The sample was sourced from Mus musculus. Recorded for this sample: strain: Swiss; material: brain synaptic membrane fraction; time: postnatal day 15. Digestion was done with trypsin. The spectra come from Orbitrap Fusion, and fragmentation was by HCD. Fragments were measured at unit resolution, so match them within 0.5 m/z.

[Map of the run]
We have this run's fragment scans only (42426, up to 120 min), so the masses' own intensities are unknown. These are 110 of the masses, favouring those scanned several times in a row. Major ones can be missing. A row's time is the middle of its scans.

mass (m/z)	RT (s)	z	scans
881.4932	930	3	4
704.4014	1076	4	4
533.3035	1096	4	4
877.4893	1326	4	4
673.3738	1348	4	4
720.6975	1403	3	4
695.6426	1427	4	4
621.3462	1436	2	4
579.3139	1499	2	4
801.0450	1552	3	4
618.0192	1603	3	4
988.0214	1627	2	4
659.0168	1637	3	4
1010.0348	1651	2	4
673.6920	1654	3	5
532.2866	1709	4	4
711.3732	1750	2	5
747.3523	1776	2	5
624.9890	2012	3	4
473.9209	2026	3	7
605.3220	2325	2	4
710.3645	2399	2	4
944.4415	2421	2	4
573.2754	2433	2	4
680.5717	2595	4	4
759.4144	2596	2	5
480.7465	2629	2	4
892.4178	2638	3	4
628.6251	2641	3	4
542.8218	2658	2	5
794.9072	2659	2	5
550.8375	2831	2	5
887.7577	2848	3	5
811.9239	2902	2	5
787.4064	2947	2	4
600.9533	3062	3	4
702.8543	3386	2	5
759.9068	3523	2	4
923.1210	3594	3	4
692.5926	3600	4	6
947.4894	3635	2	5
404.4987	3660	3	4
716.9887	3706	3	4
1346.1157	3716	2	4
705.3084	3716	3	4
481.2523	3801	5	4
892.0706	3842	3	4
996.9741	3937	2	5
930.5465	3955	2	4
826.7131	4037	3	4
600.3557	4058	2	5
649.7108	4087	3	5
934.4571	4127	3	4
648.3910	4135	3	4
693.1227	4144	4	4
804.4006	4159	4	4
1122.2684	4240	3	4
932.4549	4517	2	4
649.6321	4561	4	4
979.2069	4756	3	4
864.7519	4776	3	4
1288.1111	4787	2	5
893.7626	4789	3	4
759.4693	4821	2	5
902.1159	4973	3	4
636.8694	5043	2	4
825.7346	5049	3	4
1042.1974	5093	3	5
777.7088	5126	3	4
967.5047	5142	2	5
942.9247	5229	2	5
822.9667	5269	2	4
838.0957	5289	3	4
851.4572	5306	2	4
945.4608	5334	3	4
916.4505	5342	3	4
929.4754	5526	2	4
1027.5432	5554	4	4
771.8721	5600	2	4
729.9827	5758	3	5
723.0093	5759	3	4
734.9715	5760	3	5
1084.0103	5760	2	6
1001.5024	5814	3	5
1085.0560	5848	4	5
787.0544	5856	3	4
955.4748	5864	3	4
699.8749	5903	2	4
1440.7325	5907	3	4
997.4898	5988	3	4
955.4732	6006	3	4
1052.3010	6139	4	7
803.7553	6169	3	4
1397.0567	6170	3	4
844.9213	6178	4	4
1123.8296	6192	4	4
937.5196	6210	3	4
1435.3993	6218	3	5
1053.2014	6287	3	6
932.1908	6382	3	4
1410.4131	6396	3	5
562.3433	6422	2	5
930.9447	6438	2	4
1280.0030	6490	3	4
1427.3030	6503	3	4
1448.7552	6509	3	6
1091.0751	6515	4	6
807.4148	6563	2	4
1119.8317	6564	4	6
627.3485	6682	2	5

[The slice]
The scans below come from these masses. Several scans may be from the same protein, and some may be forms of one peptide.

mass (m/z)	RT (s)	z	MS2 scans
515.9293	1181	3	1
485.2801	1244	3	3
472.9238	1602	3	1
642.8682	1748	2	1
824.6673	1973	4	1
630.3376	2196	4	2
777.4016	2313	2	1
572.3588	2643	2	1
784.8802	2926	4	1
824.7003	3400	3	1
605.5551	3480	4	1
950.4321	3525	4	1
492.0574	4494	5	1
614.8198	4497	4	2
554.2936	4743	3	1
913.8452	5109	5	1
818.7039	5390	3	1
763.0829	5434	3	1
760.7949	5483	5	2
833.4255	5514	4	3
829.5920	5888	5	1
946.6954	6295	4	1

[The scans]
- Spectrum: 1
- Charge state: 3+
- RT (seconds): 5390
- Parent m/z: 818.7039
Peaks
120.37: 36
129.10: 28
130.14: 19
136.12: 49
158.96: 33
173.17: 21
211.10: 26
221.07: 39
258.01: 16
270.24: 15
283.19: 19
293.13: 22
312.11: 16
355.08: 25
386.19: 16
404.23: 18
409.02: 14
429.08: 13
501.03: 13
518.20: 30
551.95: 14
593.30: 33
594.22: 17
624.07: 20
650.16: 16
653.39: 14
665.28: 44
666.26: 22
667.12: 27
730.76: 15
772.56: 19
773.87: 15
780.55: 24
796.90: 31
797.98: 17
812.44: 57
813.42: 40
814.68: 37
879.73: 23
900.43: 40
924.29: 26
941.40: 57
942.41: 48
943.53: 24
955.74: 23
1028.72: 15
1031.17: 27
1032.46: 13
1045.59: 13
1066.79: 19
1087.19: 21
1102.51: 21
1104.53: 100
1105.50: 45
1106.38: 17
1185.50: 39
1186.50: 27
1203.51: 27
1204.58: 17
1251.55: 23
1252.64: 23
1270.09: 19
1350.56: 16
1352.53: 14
Explained peaks:
* 1104.53 = y8
* 812.44 = y6
* 941.40 = y7
* 136.12 = Y immonium
* 1105.50 = y8 isotope
* 665.28 = y5
* 900.43 = b8
* 1185.50 = b11-H2O
* 593.30 = b11-H2O++
* 158.96 = b2
* 518.20 = y4
* 129.10 = y1-H2O
* 1186.50 = b11-H2O isotope
* 1203.51 = b11
* 1251.55 = y9
* 666.26 = y5 isotope
* 1102.51 = b10
* 404.23 = y3
* 1204.58 = b11 isotope
* 650.16 = b6
* 1350.56 = b12
* 386.19 = y3-H2O
* 551.95 = b10++
* 1352.53 = y10
Likeliest peptide: SASFKESYMATFYEFFNEQK
Match confidence: 99%
From: Ras GTPase-activating protein 3 (Rasa3, Q60790)

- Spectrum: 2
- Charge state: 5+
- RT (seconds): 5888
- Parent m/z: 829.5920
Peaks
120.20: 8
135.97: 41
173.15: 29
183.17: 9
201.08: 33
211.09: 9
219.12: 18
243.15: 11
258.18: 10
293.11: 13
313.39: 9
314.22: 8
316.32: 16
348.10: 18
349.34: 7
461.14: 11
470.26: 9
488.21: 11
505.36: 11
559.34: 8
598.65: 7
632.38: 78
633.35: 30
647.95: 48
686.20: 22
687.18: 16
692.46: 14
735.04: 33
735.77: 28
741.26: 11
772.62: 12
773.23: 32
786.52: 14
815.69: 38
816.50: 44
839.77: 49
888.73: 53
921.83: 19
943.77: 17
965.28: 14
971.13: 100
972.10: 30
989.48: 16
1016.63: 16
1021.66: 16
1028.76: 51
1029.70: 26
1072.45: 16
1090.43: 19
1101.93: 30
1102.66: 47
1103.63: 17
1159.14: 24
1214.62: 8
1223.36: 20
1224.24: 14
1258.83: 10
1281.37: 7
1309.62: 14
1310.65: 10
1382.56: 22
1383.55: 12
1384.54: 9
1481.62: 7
Explained peaks:
* 971.13 = y16++ or b18++
* 632.38 = y5
* 888.73 = y22+++
* 1028.76 = y17++
* 839.77 = y21+++
* 816.50 = y13++
* 135.97 = Y immonium
* 815.69 = y20+++
* 201.08 = b2
* 735.04 = y18+++
* 633.35 = y5 isotope
* 1101.93 = y18++
* 173.15 = a2
* 1382.56 = b13
* 1223.36 = y20++
* 921.83 = y23+++
* 1090.43 = b11
* 989.48 = b10
* 1072.45 = b11-H2O
* 1383.55 = b13 isotope
* 488.21 = b5
* 1258.83 = y21++
* 258.18 = b3
* 183.17 = b2-H2O
* 470.26 = b5-H2O
* 120.20 = F immonium
* 559.34 = b6
* 1481.62 = b14
Likeliest peptide: TVGMVAGDEETYEVFAELFDPVIQERHNGYDPRTMK
Match confidence: 90%
From: Creatine kinase U-type, mitochondrial (Ckmt1, P30275)

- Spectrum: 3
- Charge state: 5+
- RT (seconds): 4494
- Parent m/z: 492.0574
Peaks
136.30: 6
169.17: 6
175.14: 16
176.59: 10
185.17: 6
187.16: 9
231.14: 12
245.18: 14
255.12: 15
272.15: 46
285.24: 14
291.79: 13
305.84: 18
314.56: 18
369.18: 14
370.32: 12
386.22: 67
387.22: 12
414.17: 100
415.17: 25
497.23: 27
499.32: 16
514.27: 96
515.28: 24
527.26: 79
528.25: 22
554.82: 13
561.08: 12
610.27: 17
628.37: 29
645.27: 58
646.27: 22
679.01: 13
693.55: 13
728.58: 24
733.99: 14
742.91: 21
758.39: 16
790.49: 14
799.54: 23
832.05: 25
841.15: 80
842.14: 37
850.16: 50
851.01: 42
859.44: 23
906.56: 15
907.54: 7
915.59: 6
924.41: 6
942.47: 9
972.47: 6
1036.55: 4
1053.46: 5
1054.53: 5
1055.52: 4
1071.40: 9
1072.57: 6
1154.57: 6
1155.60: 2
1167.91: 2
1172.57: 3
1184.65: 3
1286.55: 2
Explained peaks:
* 414.17 = b4
* 514.27 = y4
* 841.15 = b15-H2O++
* 527.26 = b5
* 386.22 = y3
* 645.27 = y5
* 850.16 = b15++
* 272.15 = y2
* 628.37 = b6
* 497.23 = y4-NH3
* 415.17 = b4 isotope
* 515.28 = y4 isotope
* 728.58 = y12++
* 859.44 = y7
* 799.54 = b14++
* 528.25 = b5 isotope
* 646.27 = y5 isotope
* 742.91 = b13++
* 610.27 = b6-H2O or y15+++
* 175.14 = y1
* 758.39 = y6
* 499.32 = a5
* 255.12 = y2-NH3
* 285.24 = b3
* 369.18 = y3-NH3
* 790.49 = b14-H2O++
* 733.99 = b13-H2O++
* 693.55 = b12++
* 679.01 = y11++
* 387.22 = y3 isotope
Likeliest peptide: RAGELTEDEVERVITIMQNPR
Match confidence: 99%
From: Small ribosomal subunit protein uS13 (Rps18, P62270)

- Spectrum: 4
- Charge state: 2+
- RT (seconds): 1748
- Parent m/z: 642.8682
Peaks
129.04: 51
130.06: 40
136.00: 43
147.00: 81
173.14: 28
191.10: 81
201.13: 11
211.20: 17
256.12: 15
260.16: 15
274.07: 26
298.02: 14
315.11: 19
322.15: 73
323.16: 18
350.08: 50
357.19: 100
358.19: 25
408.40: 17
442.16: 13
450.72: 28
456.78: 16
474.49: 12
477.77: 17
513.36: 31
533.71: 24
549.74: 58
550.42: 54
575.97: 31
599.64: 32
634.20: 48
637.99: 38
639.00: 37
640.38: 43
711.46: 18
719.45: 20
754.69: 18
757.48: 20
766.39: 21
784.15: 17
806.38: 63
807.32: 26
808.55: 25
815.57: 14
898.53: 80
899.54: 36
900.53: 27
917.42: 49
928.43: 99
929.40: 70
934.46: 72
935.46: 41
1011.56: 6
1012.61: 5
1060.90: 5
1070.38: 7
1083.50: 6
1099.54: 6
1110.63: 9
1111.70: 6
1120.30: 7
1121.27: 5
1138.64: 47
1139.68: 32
Explained peaks:
* 357.19 = y3
* 928.43 = b10
* 147.00 = y1
* 898.53 = y9
* 929.40 = b10 isotope
* 549.74 = y11++
* 129.04 = y1-H2O
* 634.20 = prec-H2O++
* 1138.64 = b12
* 899.54 = y9 isotope
* 1139.68 = b12 isotope
* 513.36 = b11++
* 274.07 = b3
* 358.19 = y3 isotope
* 408.40 = b9++
* 256.12 = b3-H2O
* 260.16 = y2
* 1011.56 = y10
Likeliest peptide: ADSIGSGRAIPIK
Match confidence: 99%
From: Arf-GAP with GTPase, ANK repeat and PH domain-containing protein 1 (Agap1, E9Q3K3)

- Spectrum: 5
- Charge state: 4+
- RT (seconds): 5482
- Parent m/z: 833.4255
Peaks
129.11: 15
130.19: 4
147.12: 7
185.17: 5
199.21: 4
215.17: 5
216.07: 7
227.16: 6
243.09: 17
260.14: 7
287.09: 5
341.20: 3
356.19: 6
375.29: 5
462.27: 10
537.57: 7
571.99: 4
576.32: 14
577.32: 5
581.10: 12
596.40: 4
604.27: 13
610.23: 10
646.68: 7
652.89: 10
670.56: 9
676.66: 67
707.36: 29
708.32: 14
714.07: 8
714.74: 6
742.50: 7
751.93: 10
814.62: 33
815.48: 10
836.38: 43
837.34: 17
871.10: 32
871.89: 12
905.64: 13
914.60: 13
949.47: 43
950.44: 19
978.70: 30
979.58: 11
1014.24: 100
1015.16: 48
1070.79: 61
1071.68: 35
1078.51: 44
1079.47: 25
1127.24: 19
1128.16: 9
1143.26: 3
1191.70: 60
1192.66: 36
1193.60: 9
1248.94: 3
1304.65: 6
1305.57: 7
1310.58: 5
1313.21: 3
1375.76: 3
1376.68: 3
Explained peaks:
* 1014.24 = b19++
* 676.66 = b19+++
* 1070.79 = b20++
* 1191.70 = b22++ or y10
* 1078.51 = y9
* 836.38 = y7
* 949.47 = y8
* 814.62 = b15++
* 871.10 = b16++
* 978.70 = b18++
* 707.36 = y6
* 1079.47 = y9 isotope
* 1127.24 = y20++ or b21++
* 950.44 = y8 isotope
* 837.34 = y7 isotope
* 243.09 = y2-NH3
* 129.11 = y1-H2O
* 576.32 = y5
* 708.32 = y6 isotope
* 604.27 = b11++ or b17-H2O+++
* 914.60 = b17++
* 905.64 = b17-H2O++
* 581.10 = b16+++
* 462.27 = y4
* 751.93 = b21+++
* 652.89 = y11++ or b18+++
* 610.23 = b17+++
* 147.12 = y1
* 742.50 = b13++
* 260.14 = y2
* 1304.65 = y11
* 375.29 = y3
* 577.32 = y5 isotope
* 185.17 = a2
* 596.40 = y10++
* 1375.76 = y12
* 341.20 = b3
* 1376.68 = y12 isotope
Likeliest peptide: IVKPNGEKPDEFESGISQALLELEMNSDLK
Match confidence: 99%
From: Small ribosomal subunit protein eS7 (Rps7, P62082)

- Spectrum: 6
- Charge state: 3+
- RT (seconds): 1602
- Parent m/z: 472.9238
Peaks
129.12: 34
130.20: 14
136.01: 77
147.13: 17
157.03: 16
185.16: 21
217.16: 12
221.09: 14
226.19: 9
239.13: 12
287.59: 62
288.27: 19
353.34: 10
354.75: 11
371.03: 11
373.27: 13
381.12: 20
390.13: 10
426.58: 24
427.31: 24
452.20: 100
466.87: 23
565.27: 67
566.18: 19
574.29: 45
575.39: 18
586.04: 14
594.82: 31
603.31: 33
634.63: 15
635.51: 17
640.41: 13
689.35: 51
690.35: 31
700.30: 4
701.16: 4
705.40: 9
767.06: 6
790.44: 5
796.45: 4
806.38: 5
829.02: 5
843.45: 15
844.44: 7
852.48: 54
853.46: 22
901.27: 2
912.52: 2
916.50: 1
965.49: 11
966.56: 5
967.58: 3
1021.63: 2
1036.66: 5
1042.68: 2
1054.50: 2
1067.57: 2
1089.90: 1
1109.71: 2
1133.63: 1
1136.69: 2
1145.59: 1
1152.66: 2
Explained peaks:
* 452.20 = b5
* 136.01 = Y immonium
* 565.27 = b6
* 287.59 = y5++
* 852.48 = y7
* 689.35 = y6
* 574.29 = y5
* 129.12 = y1-H2O
* 426.58 = y7++
* 466.87 = prec-H2O+++
* 853.46 = y7 isotope
* 381.12 = b4
* 566.18 = b6 isotope
* 575.39 = y5 isotope
* 147.13 = y1
* 843.45 = b8
* 640.41 = y12++
* 965.49 = y8
* 844.44 = b8 isotope
* 966.56 = y8 isotope
* 1036.66 = y9
Likeliest peptide: HGSVALYDIRTGK
Match confidence: 99%
From: WD repeat-containing protein 7 (Wdr7, Q920I9)

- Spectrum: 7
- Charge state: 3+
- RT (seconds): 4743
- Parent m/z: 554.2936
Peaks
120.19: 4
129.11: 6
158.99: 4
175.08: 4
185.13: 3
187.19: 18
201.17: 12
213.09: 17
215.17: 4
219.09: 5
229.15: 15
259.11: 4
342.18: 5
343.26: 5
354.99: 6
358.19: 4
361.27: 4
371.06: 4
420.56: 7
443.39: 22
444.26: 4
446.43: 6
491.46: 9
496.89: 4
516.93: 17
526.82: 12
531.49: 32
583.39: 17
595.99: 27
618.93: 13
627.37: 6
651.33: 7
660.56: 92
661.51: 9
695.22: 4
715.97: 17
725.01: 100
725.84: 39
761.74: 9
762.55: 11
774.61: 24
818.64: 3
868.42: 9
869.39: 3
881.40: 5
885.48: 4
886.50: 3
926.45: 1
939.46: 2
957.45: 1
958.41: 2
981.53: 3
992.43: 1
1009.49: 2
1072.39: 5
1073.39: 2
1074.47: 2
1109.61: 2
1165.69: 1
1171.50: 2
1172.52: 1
Explained peaks:
* 725.01 = y12++
* 660.56 = y11++
* 531.49 = y9++
* 595.99 = y10++
* 774.61 = y13++
* 213.09 = b2
* 516.93 = y13+++
* 715.97 = y12-H2O++
* 446.43 = y7++
* 342.18 = b3
* 175.08 = y1
* 120.19 = F immonium
* 361.27 = y3
* 185.13 = a2
* 926.45 = b8
Likeliest peptide: [+42.0106]-AVEEEGLRVFQSVR
Match confidence: 99%
From: Ras GTPase-activating protein 3 (Rasa3, Q60790)

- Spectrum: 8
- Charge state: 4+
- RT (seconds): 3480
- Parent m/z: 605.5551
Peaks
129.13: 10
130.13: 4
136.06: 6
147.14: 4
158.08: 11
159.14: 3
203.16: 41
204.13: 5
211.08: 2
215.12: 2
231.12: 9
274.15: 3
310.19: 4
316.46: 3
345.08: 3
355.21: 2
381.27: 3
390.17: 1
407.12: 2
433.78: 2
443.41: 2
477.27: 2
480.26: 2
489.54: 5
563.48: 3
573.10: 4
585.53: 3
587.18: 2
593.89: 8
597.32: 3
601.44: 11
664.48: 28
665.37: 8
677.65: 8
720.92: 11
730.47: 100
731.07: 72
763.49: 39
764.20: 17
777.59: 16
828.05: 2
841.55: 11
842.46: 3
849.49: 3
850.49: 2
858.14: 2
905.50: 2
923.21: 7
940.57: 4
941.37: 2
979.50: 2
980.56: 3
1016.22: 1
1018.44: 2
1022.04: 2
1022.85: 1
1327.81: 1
Explained peaks:
* 730.47 = y20+++
* 203.16 = a2
* 763.49 = y21+++
* 664.48 = y12++
* 777.59 = y14++
* 601.44 = prec-H2O++++
* 720.92 = y13++
* 841.55 = y15++
* 129.13 = y1-H2O
* 231.12 = b2
* 677.65 = y18+++
* 923.21 = y16++
* 136.06 = Y immonium
* 147.14 = y1
* 310.19 = y2
* 597.32 = y5
* 849.49 = b8-NH3
* 381.27 = y3
* 443.41 = y12+++
* 979.50 = b9
Likeliest peptide: MVSADAYKIIPGSRADFSEAYK
Match confidence: 99%
From: 2',3'-cyclic-nucleotide 3'-phosphodiesterase (Cnp, P16330)

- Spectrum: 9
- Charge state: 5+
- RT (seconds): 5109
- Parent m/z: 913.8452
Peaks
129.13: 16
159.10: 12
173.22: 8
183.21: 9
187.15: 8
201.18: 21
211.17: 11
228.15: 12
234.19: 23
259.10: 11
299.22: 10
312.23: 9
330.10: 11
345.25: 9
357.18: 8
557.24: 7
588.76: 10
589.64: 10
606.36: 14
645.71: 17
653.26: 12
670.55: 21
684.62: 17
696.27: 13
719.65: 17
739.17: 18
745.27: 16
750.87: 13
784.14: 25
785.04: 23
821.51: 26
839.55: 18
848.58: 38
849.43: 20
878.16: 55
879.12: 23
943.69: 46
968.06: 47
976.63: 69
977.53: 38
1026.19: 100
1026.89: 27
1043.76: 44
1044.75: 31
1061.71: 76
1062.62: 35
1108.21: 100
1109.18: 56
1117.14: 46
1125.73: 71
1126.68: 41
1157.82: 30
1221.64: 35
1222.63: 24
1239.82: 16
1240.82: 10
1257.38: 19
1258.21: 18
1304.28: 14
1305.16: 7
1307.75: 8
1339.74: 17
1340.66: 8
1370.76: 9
Explained peaks: no ion series assigned
Likeliest peptide: no peptide assigned

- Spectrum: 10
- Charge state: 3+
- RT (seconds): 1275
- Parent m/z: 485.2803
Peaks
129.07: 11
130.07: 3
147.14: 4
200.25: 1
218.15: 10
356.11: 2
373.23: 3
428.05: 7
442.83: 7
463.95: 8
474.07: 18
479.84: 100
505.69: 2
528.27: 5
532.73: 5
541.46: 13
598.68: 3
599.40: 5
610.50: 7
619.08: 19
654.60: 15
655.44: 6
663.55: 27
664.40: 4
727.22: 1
Explained peaks:
* 663.55 = y12++
* 619.08 = b11++
* 654.60 = b12++ or y12-H2O++
* 541.46 = y5
* 129.07 = y1-H2O or b2++
* 218.15 = y2
* 599.40 = y11++
* 147.14 = y1
* 727.22 = b6
Likeliest peptide: QQLEDIVSPILAK
Match confidence: 99%
From: Ankyrin repeat domain-containing protein 45 (Ankrd45, Q810N6)

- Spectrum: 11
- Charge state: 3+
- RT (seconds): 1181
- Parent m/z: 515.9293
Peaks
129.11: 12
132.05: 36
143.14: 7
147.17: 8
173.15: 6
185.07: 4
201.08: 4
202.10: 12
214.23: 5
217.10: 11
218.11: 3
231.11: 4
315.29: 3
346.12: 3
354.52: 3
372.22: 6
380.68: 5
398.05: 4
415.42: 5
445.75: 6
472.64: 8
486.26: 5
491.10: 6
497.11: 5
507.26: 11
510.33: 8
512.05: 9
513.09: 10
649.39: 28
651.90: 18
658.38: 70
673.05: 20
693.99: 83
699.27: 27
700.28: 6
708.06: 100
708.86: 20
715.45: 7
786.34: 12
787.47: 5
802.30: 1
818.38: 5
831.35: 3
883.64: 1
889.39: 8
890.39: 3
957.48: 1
Explained peaks:
* 708.06 = b14++
* 658.38 = b13++
* 132.05 = y1
* 649.39 = b13-H2O++
* 699.27 = y7
* 673.05 = y13++ or b6
* 202.10 = b2
* 786.34 = y8
* 700.28 = y7 isotope
* 787.47 = y8 isotope
* 486.26 = y5
* 380.68 = b7++
* 231.11 = y2
* 185.07 = b2-NH3
Likeliest peptide: SNSRNNSSGRAPSVI
Match confidence: 99%
From: Arf-GAP with GTPase, ANK repeat and PH domain-containing protein 1 (Agap1, E9Q3K3)

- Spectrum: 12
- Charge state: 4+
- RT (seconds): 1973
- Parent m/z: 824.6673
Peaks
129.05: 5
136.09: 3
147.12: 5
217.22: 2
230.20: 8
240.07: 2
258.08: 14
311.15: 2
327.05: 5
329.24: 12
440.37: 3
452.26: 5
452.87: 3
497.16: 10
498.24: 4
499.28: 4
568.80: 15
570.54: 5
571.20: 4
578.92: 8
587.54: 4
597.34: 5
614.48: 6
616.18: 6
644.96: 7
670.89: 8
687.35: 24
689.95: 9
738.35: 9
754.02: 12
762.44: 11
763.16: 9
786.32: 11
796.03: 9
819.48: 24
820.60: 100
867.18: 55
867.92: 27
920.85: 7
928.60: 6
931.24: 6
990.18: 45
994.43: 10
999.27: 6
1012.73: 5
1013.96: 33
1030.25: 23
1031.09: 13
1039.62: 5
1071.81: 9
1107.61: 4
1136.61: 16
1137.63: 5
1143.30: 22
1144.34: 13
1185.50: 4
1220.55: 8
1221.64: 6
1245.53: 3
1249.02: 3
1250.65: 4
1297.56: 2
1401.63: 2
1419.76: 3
Explained peaks:
* 820.60 = prec-H2O++++
* 867.18 = y18++
* 990.18 = y30+++
* 1013.96 = y31+++
* 687.35 = y21+++
* 1030.25 = y21++
* 1143.30 = y23++
* 1136.61 = y12
* 568.80 = y12++
* 258.08 = b2
* 329.24 = b3
* 762.44 = y23+++
* 994.43 = b10-NH3
* 1071.81 = b21-H2O++
* 689.95 = y14++
* 230.20 = a2
* 1220.55 = b12-NH3
* 928.60 = y28+++
* 1221.64 = b12-NH3 isotope
* 931.24 = y19++
* 614.48 = b6
* 1137.63 = y12 isotope
* 129.05 = y1-H2O
* 1039.62 = y11
* 147.12 = y1
* 597.34 = b6-NH3
* 1250.65 = y13
* 1249.02 = y25++
* 240.07 = b2-H2O
* 311.15 = b3-H2O
Likeliest peptide: QEAPSTKGPDPEPTQPGTVKNPPEAATAPASPK
Match confidence: 99%
From: Neural cell adhesion molecule 1 (Ncam1, P13595)

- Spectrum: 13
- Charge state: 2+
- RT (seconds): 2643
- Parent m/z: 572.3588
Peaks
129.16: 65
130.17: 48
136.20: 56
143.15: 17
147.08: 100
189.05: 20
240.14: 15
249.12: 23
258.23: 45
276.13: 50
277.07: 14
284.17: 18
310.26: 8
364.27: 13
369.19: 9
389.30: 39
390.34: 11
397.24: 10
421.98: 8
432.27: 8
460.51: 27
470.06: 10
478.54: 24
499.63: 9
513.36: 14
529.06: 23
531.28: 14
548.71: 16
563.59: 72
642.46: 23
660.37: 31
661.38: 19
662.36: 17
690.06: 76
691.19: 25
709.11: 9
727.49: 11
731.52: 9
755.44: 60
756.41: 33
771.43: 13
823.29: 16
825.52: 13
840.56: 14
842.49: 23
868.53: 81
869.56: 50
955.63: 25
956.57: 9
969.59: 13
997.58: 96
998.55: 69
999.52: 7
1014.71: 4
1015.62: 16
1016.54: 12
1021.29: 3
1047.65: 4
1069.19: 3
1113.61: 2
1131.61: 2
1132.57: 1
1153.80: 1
Explained peaks:
* 147.08 = y1
* 997.58 = b9
* 868.53 = b8
* 563.59 = prec-H2O++
* 998.55 = b9 isotope
* 129.16 = y1-H2O
* 755.44 = b7
* 869.56 = b8 isotope
* 276.13 = y2
* 389.30 = y3
* 756.41 = b7 isotope
* 955.63 = y8
* 478.54 = y8++
* 529.06 = y9++
* 642.46 = b6
* 842.49 = y7
* 189.05 = b2
* 284.17 = b3-H2O
* 840.56 = a8
* 969.59 = a9
* 825.52 = y7-NH3
* 771.43 = y6
* 727.49 = a7
* 390.34 = y3 isotope
* 956.57 = y8 isotope
* 421.98 = y7++
Likeliest peptide: STLARLILEK
Match confidence: 99%
From: 2',3'-cyclic-nucleotide 3'-phosphodiesterase (Cnp, P16330)

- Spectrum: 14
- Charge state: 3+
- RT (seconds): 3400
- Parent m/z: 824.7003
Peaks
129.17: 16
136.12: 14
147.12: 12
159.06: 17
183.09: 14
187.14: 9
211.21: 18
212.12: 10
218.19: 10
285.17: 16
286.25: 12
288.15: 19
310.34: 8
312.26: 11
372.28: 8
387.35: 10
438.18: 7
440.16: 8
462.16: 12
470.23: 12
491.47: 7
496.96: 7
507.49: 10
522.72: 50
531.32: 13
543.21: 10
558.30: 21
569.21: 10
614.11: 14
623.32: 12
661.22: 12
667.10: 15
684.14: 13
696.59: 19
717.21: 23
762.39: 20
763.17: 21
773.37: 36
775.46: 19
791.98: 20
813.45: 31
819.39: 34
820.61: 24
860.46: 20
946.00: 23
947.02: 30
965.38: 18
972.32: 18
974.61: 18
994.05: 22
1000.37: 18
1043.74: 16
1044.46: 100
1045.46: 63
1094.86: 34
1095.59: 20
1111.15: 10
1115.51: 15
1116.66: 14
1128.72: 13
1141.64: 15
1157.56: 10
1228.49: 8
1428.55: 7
Explained peaks:
* 1044.46 = y10
* 1045.46 = y10 isotope
* 522.72 = y10++
* 773.37 = y7
* 558.30 = y11++
* 860.46 = y8
* 791.98 = y16-H2O++
* 288.15 = b3
* 159.06 = b2
* 1115.51 = y11
* 543.21 = y5-H2O or a6
* 387.35 = y7++
* 1157.56 = b12 or y23++
* 1228.49 = b13
* 438.18 = b5-H2O
* 1428.55 = b15
Likeliest peptide: SAEPADLMGSPTAEAPSSPDGEEAR
Match confidence: 90%
From: Arf-GAP with GTPase, ANK repeat and PH domain-containing protein 1 (Agap1, E9Q3K3)

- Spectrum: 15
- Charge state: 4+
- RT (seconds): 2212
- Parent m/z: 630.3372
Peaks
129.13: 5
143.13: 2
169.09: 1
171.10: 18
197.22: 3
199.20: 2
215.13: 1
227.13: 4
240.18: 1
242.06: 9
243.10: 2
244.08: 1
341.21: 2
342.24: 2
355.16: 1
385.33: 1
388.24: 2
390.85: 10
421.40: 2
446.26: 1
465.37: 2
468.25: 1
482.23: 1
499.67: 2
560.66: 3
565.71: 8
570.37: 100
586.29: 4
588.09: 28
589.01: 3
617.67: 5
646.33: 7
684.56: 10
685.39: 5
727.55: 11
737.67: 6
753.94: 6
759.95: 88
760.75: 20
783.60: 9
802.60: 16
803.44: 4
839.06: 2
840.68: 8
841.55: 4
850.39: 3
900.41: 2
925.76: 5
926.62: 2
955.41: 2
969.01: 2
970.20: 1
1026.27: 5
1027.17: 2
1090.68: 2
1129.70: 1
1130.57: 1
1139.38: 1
Explained peaks:
* 570.37 = b12++
* 759.95 = y22+++
* 171.10 = b2
* 802.60 = y24+++
* 727.55 = y21+++
* 390.85 = y8++
* 684.56 = y20+++
* 783.60 = y23+++
* 242.06 = b3
* 840.68 = y16++
* 129.13 = y1-H2O
* 1026.27 = y20++
* 925.76 = y18++
* 617.67 = y18+++
* 586.29 = y6
* 560.66 = y16+++
* 388.24 = y4
* 969.01 = y19++
Likeliest peptide: LGAPENSGISTLERGQKPPPTPSGK
Match confidence: 99%
From: FERM, ARHGEF and pleckstrin domain-containing protein 1 (Farp1, F8VPU2)

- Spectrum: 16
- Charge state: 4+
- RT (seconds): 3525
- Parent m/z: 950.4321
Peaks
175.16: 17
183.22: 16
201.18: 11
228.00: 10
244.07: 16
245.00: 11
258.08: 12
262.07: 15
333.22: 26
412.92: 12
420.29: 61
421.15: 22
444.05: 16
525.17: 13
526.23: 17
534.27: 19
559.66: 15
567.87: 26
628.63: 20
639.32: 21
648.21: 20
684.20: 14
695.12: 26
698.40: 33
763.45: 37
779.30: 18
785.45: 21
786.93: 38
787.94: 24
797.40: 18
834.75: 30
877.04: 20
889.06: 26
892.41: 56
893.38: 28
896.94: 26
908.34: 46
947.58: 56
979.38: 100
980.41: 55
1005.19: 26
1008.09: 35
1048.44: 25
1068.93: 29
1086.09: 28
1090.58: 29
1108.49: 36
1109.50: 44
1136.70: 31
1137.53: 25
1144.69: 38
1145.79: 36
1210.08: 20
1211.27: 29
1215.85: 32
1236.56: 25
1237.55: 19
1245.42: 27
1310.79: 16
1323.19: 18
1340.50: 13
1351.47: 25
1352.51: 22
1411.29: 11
Explained peaks:
* 979.38 = y9
* 420.29 = y4
* 892.41 = y8
* 980.41 = y9 isotope
* 1144.69 = b23-H2O++
* 763.45 = y7
* 1108.49 = y10
* 1215.85 = b25-H2O++
* 893.38 = y8 isotope
* 333.22 = y3
* 896.94 = b18++
* 1351.47 = y12
* 1236.56 = y11
* 421.15 = y4 isotope
* 1352.51 = y12 isotope
* 648.21 = y6
* 1237.55 = y11 isotope
* 1323.19 = y25++
* 526.23 = a6
* 175.16 = y1
* 244.07 = y2-H2O
* 262.07 = y2
Likeliest peptide: SNGPTPELLASSPPDNKSPDEATAADQESEDDLSASR
Match confidence: 90%
From: FERM, ARHGEF and pleckstrin domain-containing protein 1 (Farp1, F8VPU2)

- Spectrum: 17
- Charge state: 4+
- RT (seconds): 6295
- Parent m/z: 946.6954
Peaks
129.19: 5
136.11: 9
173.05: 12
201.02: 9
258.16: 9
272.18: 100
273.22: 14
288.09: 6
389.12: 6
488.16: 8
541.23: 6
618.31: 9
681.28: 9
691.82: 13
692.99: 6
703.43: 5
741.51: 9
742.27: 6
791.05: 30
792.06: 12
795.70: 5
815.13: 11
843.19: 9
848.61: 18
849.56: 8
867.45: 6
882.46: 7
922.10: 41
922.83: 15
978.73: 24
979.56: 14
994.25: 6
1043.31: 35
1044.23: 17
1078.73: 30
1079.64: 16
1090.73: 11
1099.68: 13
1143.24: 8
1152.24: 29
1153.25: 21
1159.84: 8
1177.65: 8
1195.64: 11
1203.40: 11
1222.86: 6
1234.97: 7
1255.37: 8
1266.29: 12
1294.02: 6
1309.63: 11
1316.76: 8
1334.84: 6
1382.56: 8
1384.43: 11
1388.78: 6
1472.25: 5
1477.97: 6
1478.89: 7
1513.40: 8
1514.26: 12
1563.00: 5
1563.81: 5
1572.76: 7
Against scan 2, the neutral mass is about 360.17 Da lighter. Recurring here: that scan's b2, b3, b5, b11 and b13. Shifted by that mass, divided by the ion's charge: that scan's y5 to 272.18 (y2 here), y17++ to 848.61 (y14++ here), y18++ to 922.10 (y15++ here), y20++ to 1043.31 (y17++ here), y21++ to 1078.73 (y18++ here).
Explained peaks:
* 272.18 = y2
* 922.10 = y15++
* 1043.31 = y17++
* 791.05 = y13++
* 1078.73 = y18++
* 1152.24 = y19++
* 978.73 = y16++
* 848.61 = y14++
* 1099.68 = y28+++
* 691.82 = b13++
* 173.05 = a2
* 1266.29 = y21++
* 1195.64 = y31+++
* 1090.73 = b11
* 815.13 = b15++
* 1384.43 = y11
* 741.51 = b14++
* 258.16 = b3
* 201.02 = b2
* 136.11 = Y immonium
* 1382.56 = b13
* 488.16 = b5
* 389.12 = b4
* 541.23 = b6-H2O
Likeliest peptide: TVGMVAGDEETYEVFAELFDPVIQERHNGYDPR
Match confidence: 99%
From: Creatine kinase U-type, mitochondrial (Ckmt1, P30275)

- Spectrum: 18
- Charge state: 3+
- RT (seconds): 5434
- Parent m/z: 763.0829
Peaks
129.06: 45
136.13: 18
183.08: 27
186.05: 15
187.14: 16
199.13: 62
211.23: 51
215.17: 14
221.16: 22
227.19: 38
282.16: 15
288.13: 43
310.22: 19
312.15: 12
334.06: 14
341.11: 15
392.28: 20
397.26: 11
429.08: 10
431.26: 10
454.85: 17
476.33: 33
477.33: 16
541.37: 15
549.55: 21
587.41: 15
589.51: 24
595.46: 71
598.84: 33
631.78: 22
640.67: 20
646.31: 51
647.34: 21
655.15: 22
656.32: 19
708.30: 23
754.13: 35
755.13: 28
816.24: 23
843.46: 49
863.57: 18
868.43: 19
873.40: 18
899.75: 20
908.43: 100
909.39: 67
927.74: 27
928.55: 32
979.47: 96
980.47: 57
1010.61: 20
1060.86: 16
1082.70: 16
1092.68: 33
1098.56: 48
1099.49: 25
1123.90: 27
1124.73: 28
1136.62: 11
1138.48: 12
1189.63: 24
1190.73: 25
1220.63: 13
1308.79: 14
Explained peaks:
* 908.43 = y8
* 979.47 = y9
* 595.46 = y11++
* 909.39 = y8 isotope
* 199.13 = a2
* 980.47 = y9 isotope
* 646.31 = y6
* 1098.56 = b10
* 227.19 = b2
* 1092.68 = y10
* 476.33 = y4
* 1099.49 = b10 isotope
* 1189.63 = y11
* 589.51 = b11-H2O++ or y5
* 708.30 = y13-H2O++
* 655.15 = b12++
* 647.34 = y6 isotope
* 454.85 = y8++
* 1308.79 = b12
Likeliest peptide: LLKGPPTFEDPLAFDGLSLTR
Match confidence: 90%
From: Ecotropic viral integration site 5 like (Evi5l, H3BKQ3)

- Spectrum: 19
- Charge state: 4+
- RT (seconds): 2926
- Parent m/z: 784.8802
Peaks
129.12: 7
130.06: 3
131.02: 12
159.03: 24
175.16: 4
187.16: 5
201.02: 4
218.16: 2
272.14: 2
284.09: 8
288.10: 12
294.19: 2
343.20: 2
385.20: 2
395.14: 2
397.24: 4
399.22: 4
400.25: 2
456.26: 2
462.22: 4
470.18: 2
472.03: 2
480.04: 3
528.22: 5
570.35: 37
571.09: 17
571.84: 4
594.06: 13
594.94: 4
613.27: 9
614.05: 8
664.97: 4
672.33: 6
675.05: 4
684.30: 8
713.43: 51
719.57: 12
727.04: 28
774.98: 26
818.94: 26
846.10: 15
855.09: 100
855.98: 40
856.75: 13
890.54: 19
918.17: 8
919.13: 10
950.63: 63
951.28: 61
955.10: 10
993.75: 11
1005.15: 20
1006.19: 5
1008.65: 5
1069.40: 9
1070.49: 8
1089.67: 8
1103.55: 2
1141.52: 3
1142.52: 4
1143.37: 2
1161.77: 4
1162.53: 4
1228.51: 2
Against scan 14, the neutral mass is about 664.41 Da heavier. The peaks in common include that scan's b2, b3 and b13. Moved by the same mass, divided by the ion's charge: that scan's y7++ to 719.57 (y13++ here), y10++ to 855.09 (y16++ here), y11++ to 890.54 (y17++ here).
Explained peaks:
* 855.09 = y16++
* 950.63 = y28+++
* 570.35 = y16+++
* 727.04 = y21+++
* 774.98 = y23+++
* 159.03 = b2
* 890.54 = y17++
* 571.09 = b6
* 846.10 = y16-H2O++
* 594.06 = y17+++
* 719.57 = y13++
* 288.10 = b3
* 131.02 = a2
* 993.75 = y29+++
* 955.10 = y18++
* 613.27 = y11++
* 684.30 = b7
* 918.17 = y27+++
* 1089.67 = y21++
* 175.16 = y1
* 1161.77 = y23++
* 385.20 = b4
* 456.26 = b5
* 1228.51 = b13
Likeliest peptide: SAEPADLMGSPTAEAPSSPDGEEARAAPLRR
Match confidence: 90%
From: Arf-GAP with GTPase, ANK repeat and PH domain-containing protein 1 (Agap1, E9Q3K3)

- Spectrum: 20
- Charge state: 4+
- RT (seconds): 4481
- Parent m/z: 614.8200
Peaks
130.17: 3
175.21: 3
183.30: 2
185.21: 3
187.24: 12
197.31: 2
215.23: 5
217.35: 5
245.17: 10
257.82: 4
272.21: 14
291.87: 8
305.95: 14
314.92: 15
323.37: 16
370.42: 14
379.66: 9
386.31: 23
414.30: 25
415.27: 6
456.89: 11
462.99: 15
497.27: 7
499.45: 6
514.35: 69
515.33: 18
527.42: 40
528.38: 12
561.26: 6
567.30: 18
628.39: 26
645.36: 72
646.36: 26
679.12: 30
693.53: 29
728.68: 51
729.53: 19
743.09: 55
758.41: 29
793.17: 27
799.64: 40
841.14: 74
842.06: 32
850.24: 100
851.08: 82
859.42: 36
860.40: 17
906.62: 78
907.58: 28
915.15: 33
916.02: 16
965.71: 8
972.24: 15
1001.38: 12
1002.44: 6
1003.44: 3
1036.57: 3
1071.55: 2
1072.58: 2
The same neutral mass as scan 3, at another charge and at about the same time. Recurring here: that scan's y2, y3, y4, y5, y6, y7, y11++ and y12++.
Explained peaks:
* 850.24 = b15++
* 906.62 = b16++
* 841.14 = b15-H2O++
* 645.36 = y5
* 514.35 = y4
* 743.09 = b13++
* 728.68 = y12++
* 799.64 = b14++
* 527.42 = b5
* 859.42 = y7
* 915.15 = y15++
* 679.12 = y11++
* 693.53 = b12++
* 758.41 = y6
* 793.17 = y13++
* 628.39 = b6
* 646.36 = y5 isotope
* 414.30 = b4
* 386.31 = y3
* 567.30 = b15+++ or y14+++
* 515.33 = y4 isotope
* 860.40 = y7 isotope
* 323.37 = y5++
* 462.99 = b12+++
* 314.92 = b6++
* 972.24 = b17++
* 272.21 = y2
* 1001.38 = b9
* 528.38 = b5 isotope
* 379.66 = b7++ or y6++
* 965.71 = y16++
* 497.27 = y4-NH3
* 1002.44 = b9 isotope
* 415.27 = b4 isotope
* 499.45 = a5
* 257.82 = y4++
* 175.21 = y1
Likeliest peptide: RAGELTEDEVERVITIMQNPR
Match confidence: 99%
From: Small ribosomal subunit protein uS13 (Rps18, P62270)

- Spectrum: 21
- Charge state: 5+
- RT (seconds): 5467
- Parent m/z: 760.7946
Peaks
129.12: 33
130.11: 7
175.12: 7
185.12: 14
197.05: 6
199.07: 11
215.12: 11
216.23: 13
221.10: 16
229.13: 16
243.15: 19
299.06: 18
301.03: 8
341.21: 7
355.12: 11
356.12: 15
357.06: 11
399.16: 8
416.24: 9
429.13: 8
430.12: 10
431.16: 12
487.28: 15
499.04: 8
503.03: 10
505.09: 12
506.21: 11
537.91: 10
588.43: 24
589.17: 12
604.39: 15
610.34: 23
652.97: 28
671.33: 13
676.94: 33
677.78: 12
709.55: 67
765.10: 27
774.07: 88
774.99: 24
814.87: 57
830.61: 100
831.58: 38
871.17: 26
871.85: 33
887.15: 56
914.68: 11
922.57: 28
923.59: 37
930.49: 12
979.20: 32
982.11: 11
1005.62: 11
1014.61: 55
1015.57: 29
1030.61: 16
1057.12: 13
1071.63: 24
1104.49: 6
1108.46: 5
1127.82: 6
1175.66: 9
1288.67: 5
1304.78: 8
Compared with scan 5, this peptide measures about 469.26 Da heavier. Shared peaks include scan 5's b3, b15++, b18++, b19++ and b19+++. Moved by the same mass, divided by the ion's charge: that scan's y10++ to 830.61 (y14++ here).
Explained peaks:
* 830.61 = y14++
* 774.07 = y13++
* 709.55 = y12++
* 814.87 = b15++
* 887.15 = y15++
* 1014.61 = b19++
* 676.94 = b19+++
* 871.85 = b16++
* 979.20 = b18++
* 652.97 = y11++ or b18+++
* 922.57 = y16++
* 588.43 = y10++
* 610.34 = b6
* 487.28 = y4
* 185.12 = a2
* 930.49 = y8
* 1005.62 = b19-H2O++
* 416.24 = y3
* 1175.66 = y10
* 1304.78 = y11
* 399.16 = y3-NH3
* 341.21 = b3
* 175.12 = y1
* 1127.82 = b21++
Likeliest peptide: IVKPN[+0.9840]GEKPDEFESGISQALLELEMNSDLKAQLR
Match confidence: 60%
Other contenders: IVKPNGEKPDEFESGISQ[+0.9840]ALLELEMNSDLKAQLR [35%]
Localization is not certain.
From: Small ribosomal subunit protein eS7 (Rps7, P62082)

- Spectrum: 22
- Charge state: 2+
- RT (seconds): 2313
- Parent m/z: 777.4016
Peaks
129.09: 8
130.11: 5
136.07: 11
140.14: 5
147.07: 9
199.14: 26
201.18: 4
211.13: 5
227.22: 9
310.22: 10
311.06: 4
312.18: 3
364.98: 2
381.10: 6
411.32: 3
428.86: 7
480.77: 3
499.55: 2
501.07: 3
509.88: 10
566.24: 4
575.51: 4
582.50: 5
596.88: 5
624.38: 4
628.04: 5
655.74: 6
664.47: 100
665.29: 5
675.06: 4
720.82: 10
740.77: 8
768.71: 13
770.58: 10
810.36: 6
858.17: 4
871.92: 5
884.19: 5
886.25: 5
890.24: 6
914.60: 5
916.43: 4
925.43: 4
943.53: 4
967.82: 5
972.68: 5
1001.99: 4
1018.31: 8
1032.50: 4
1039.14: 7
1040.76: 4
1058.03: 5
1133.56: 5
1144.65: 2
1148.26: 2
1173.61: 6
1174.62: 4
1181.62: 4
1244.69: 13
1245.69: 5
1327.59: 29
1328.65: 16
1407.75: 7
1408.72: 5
Compared with scan 8, this peptide measures about 865.40 Da lighter. Shared peaks include that scan's y1, y2, y12++ and y13++.
Explained peaks:
* 664.47 = y12++
* 1327.59 = y12
* 199.14 = a2
* 1328.65 = y12 isotope
* 768.71 = prec-H2O++
* 1244.69 = b12
* 136.07 = Y immonium
* 720.82 = y13++
* 310.22 = y2
* 227.22 = b2
* 147.07 = y1
* 129.09 = y1-H2O
* 1407.75 = b13
* 810.36 = b8
* 1245.69 = b12 isotope
* 1408.72 = b13 isotope
* 624.38 = b6
Likeliest peptide: IIPGSRADFSEAYK
Match confidence: 99%
From: 2',3'-cyclic-nucleotide 3'-phosphodiesterase (Cnp, P16330)

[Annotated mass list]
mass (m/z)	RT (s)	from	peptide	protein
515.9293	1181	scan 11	SNSRNNSSGRAPSVI	Agap1
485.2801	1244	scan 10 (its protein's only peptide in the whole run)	QQLEDIVSPILAK	Ankrd45 (rests on one peptide)
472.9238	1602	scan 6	HGSVALYDIRTGK	Wdr7
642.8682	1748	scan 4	ADSIGSGRAIPIK	Agap1
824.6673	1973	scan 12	QEAPSTKGPDPEPTQPGTVKNPPEAATAPASPK	Ncam1
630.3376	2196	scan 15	LGAPENSGISTLERGQKPPPTPSGK	Farp1
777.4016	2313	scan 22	IIPGSRADFSEAYK	Cnp
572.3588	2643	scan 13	STLARLILEK	Cnp
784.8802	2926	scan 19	SAEPADLMGSPTAEAPSSPDGEEARAAPLRR	Agap1
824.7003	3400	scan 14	SAEPADLMGSPTAEAPSSPDGEEAR	Agap1
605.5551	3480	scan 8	MVSADAYKIIPGSRADFSEAYK	Cnp
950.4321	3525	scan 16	SNGPTPELLASSPPDNKSPDEATAADQESEDDLSASR	Farp1
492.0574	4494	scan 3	RAGELTEDEVERVITIMQNPR	Rps18
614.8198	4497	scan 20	RAGELTEDEVERVITIMQNPR	Rps18
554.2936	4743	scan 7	[+42.0106]-AVEEEGLRVFQSVR	Rasa3
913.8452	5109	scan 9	no label	-
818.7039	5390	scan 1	SASFKESYMATFYEFFNEQK	Rasa3
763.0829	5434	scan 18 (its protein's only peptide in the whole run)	LLKGPPTFEDPLAFDGLSLTR	Evi5l (rests on one peptide)
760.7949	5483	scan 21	IVKPN[+0.9840]GEKPDEFESGISQALLELEMNSDLKAQLR (site uncertain)	Rps7
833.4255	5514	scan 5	IVKPNGEKPDEFESGISQALLELEMNSDLK	Rps7
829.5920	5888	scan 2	TVGMVAGDEETYEVFAELFDPVIQERHNGYDPRTMK	Ckmt1
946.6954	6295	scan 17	TVGMVAGDEETYEVFAELFDPVIQERHNGYDPR	Ckmt1

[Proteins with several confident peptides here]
- Scans 1 and 7: 2 peptides of Ras GTPase-activating protein 3 (Rasa3, Q60790). These scans cover residues 2-15 and 530-549 of its 834 residues.
- Scans 2 and 17: 2 peptides of Creatine kinase U-type, mitochondrial (Ckmt1, P30275). These scans cover residues 105-140 of its 418 residues.
- Scans 4, 11, 14 and 19: 4 peptides of Arf-GAP with GTPase, ANK repeat and PH domain-containing protein 1 (Agap1, E9Q3K3). These scans cover residues 107-137, 589-601 and 1042-1056 of its 1056 residues.
- Scans 5 and 21: 2 peptides of Small ribosomal subunit protein eS7 (Rps7, P62082). These scans cover residues 8-41 of its 194 residues.
- Scans 8, 13 and 22: 3 peptides of 2',3'-cyclic-nucleotide 3'-phosphodiesterase (Cnp, P16330). These scans cover residues 64-73 and 80-101 of its 420 residues.
- Scans 15 and 16: 2 peptides of FERM, ARHGEF and pleckstrin domain-containing protein 1 (Farp1, F8VPU2). These scans cover residues 14-38 and 864-900 of its 1048 residues.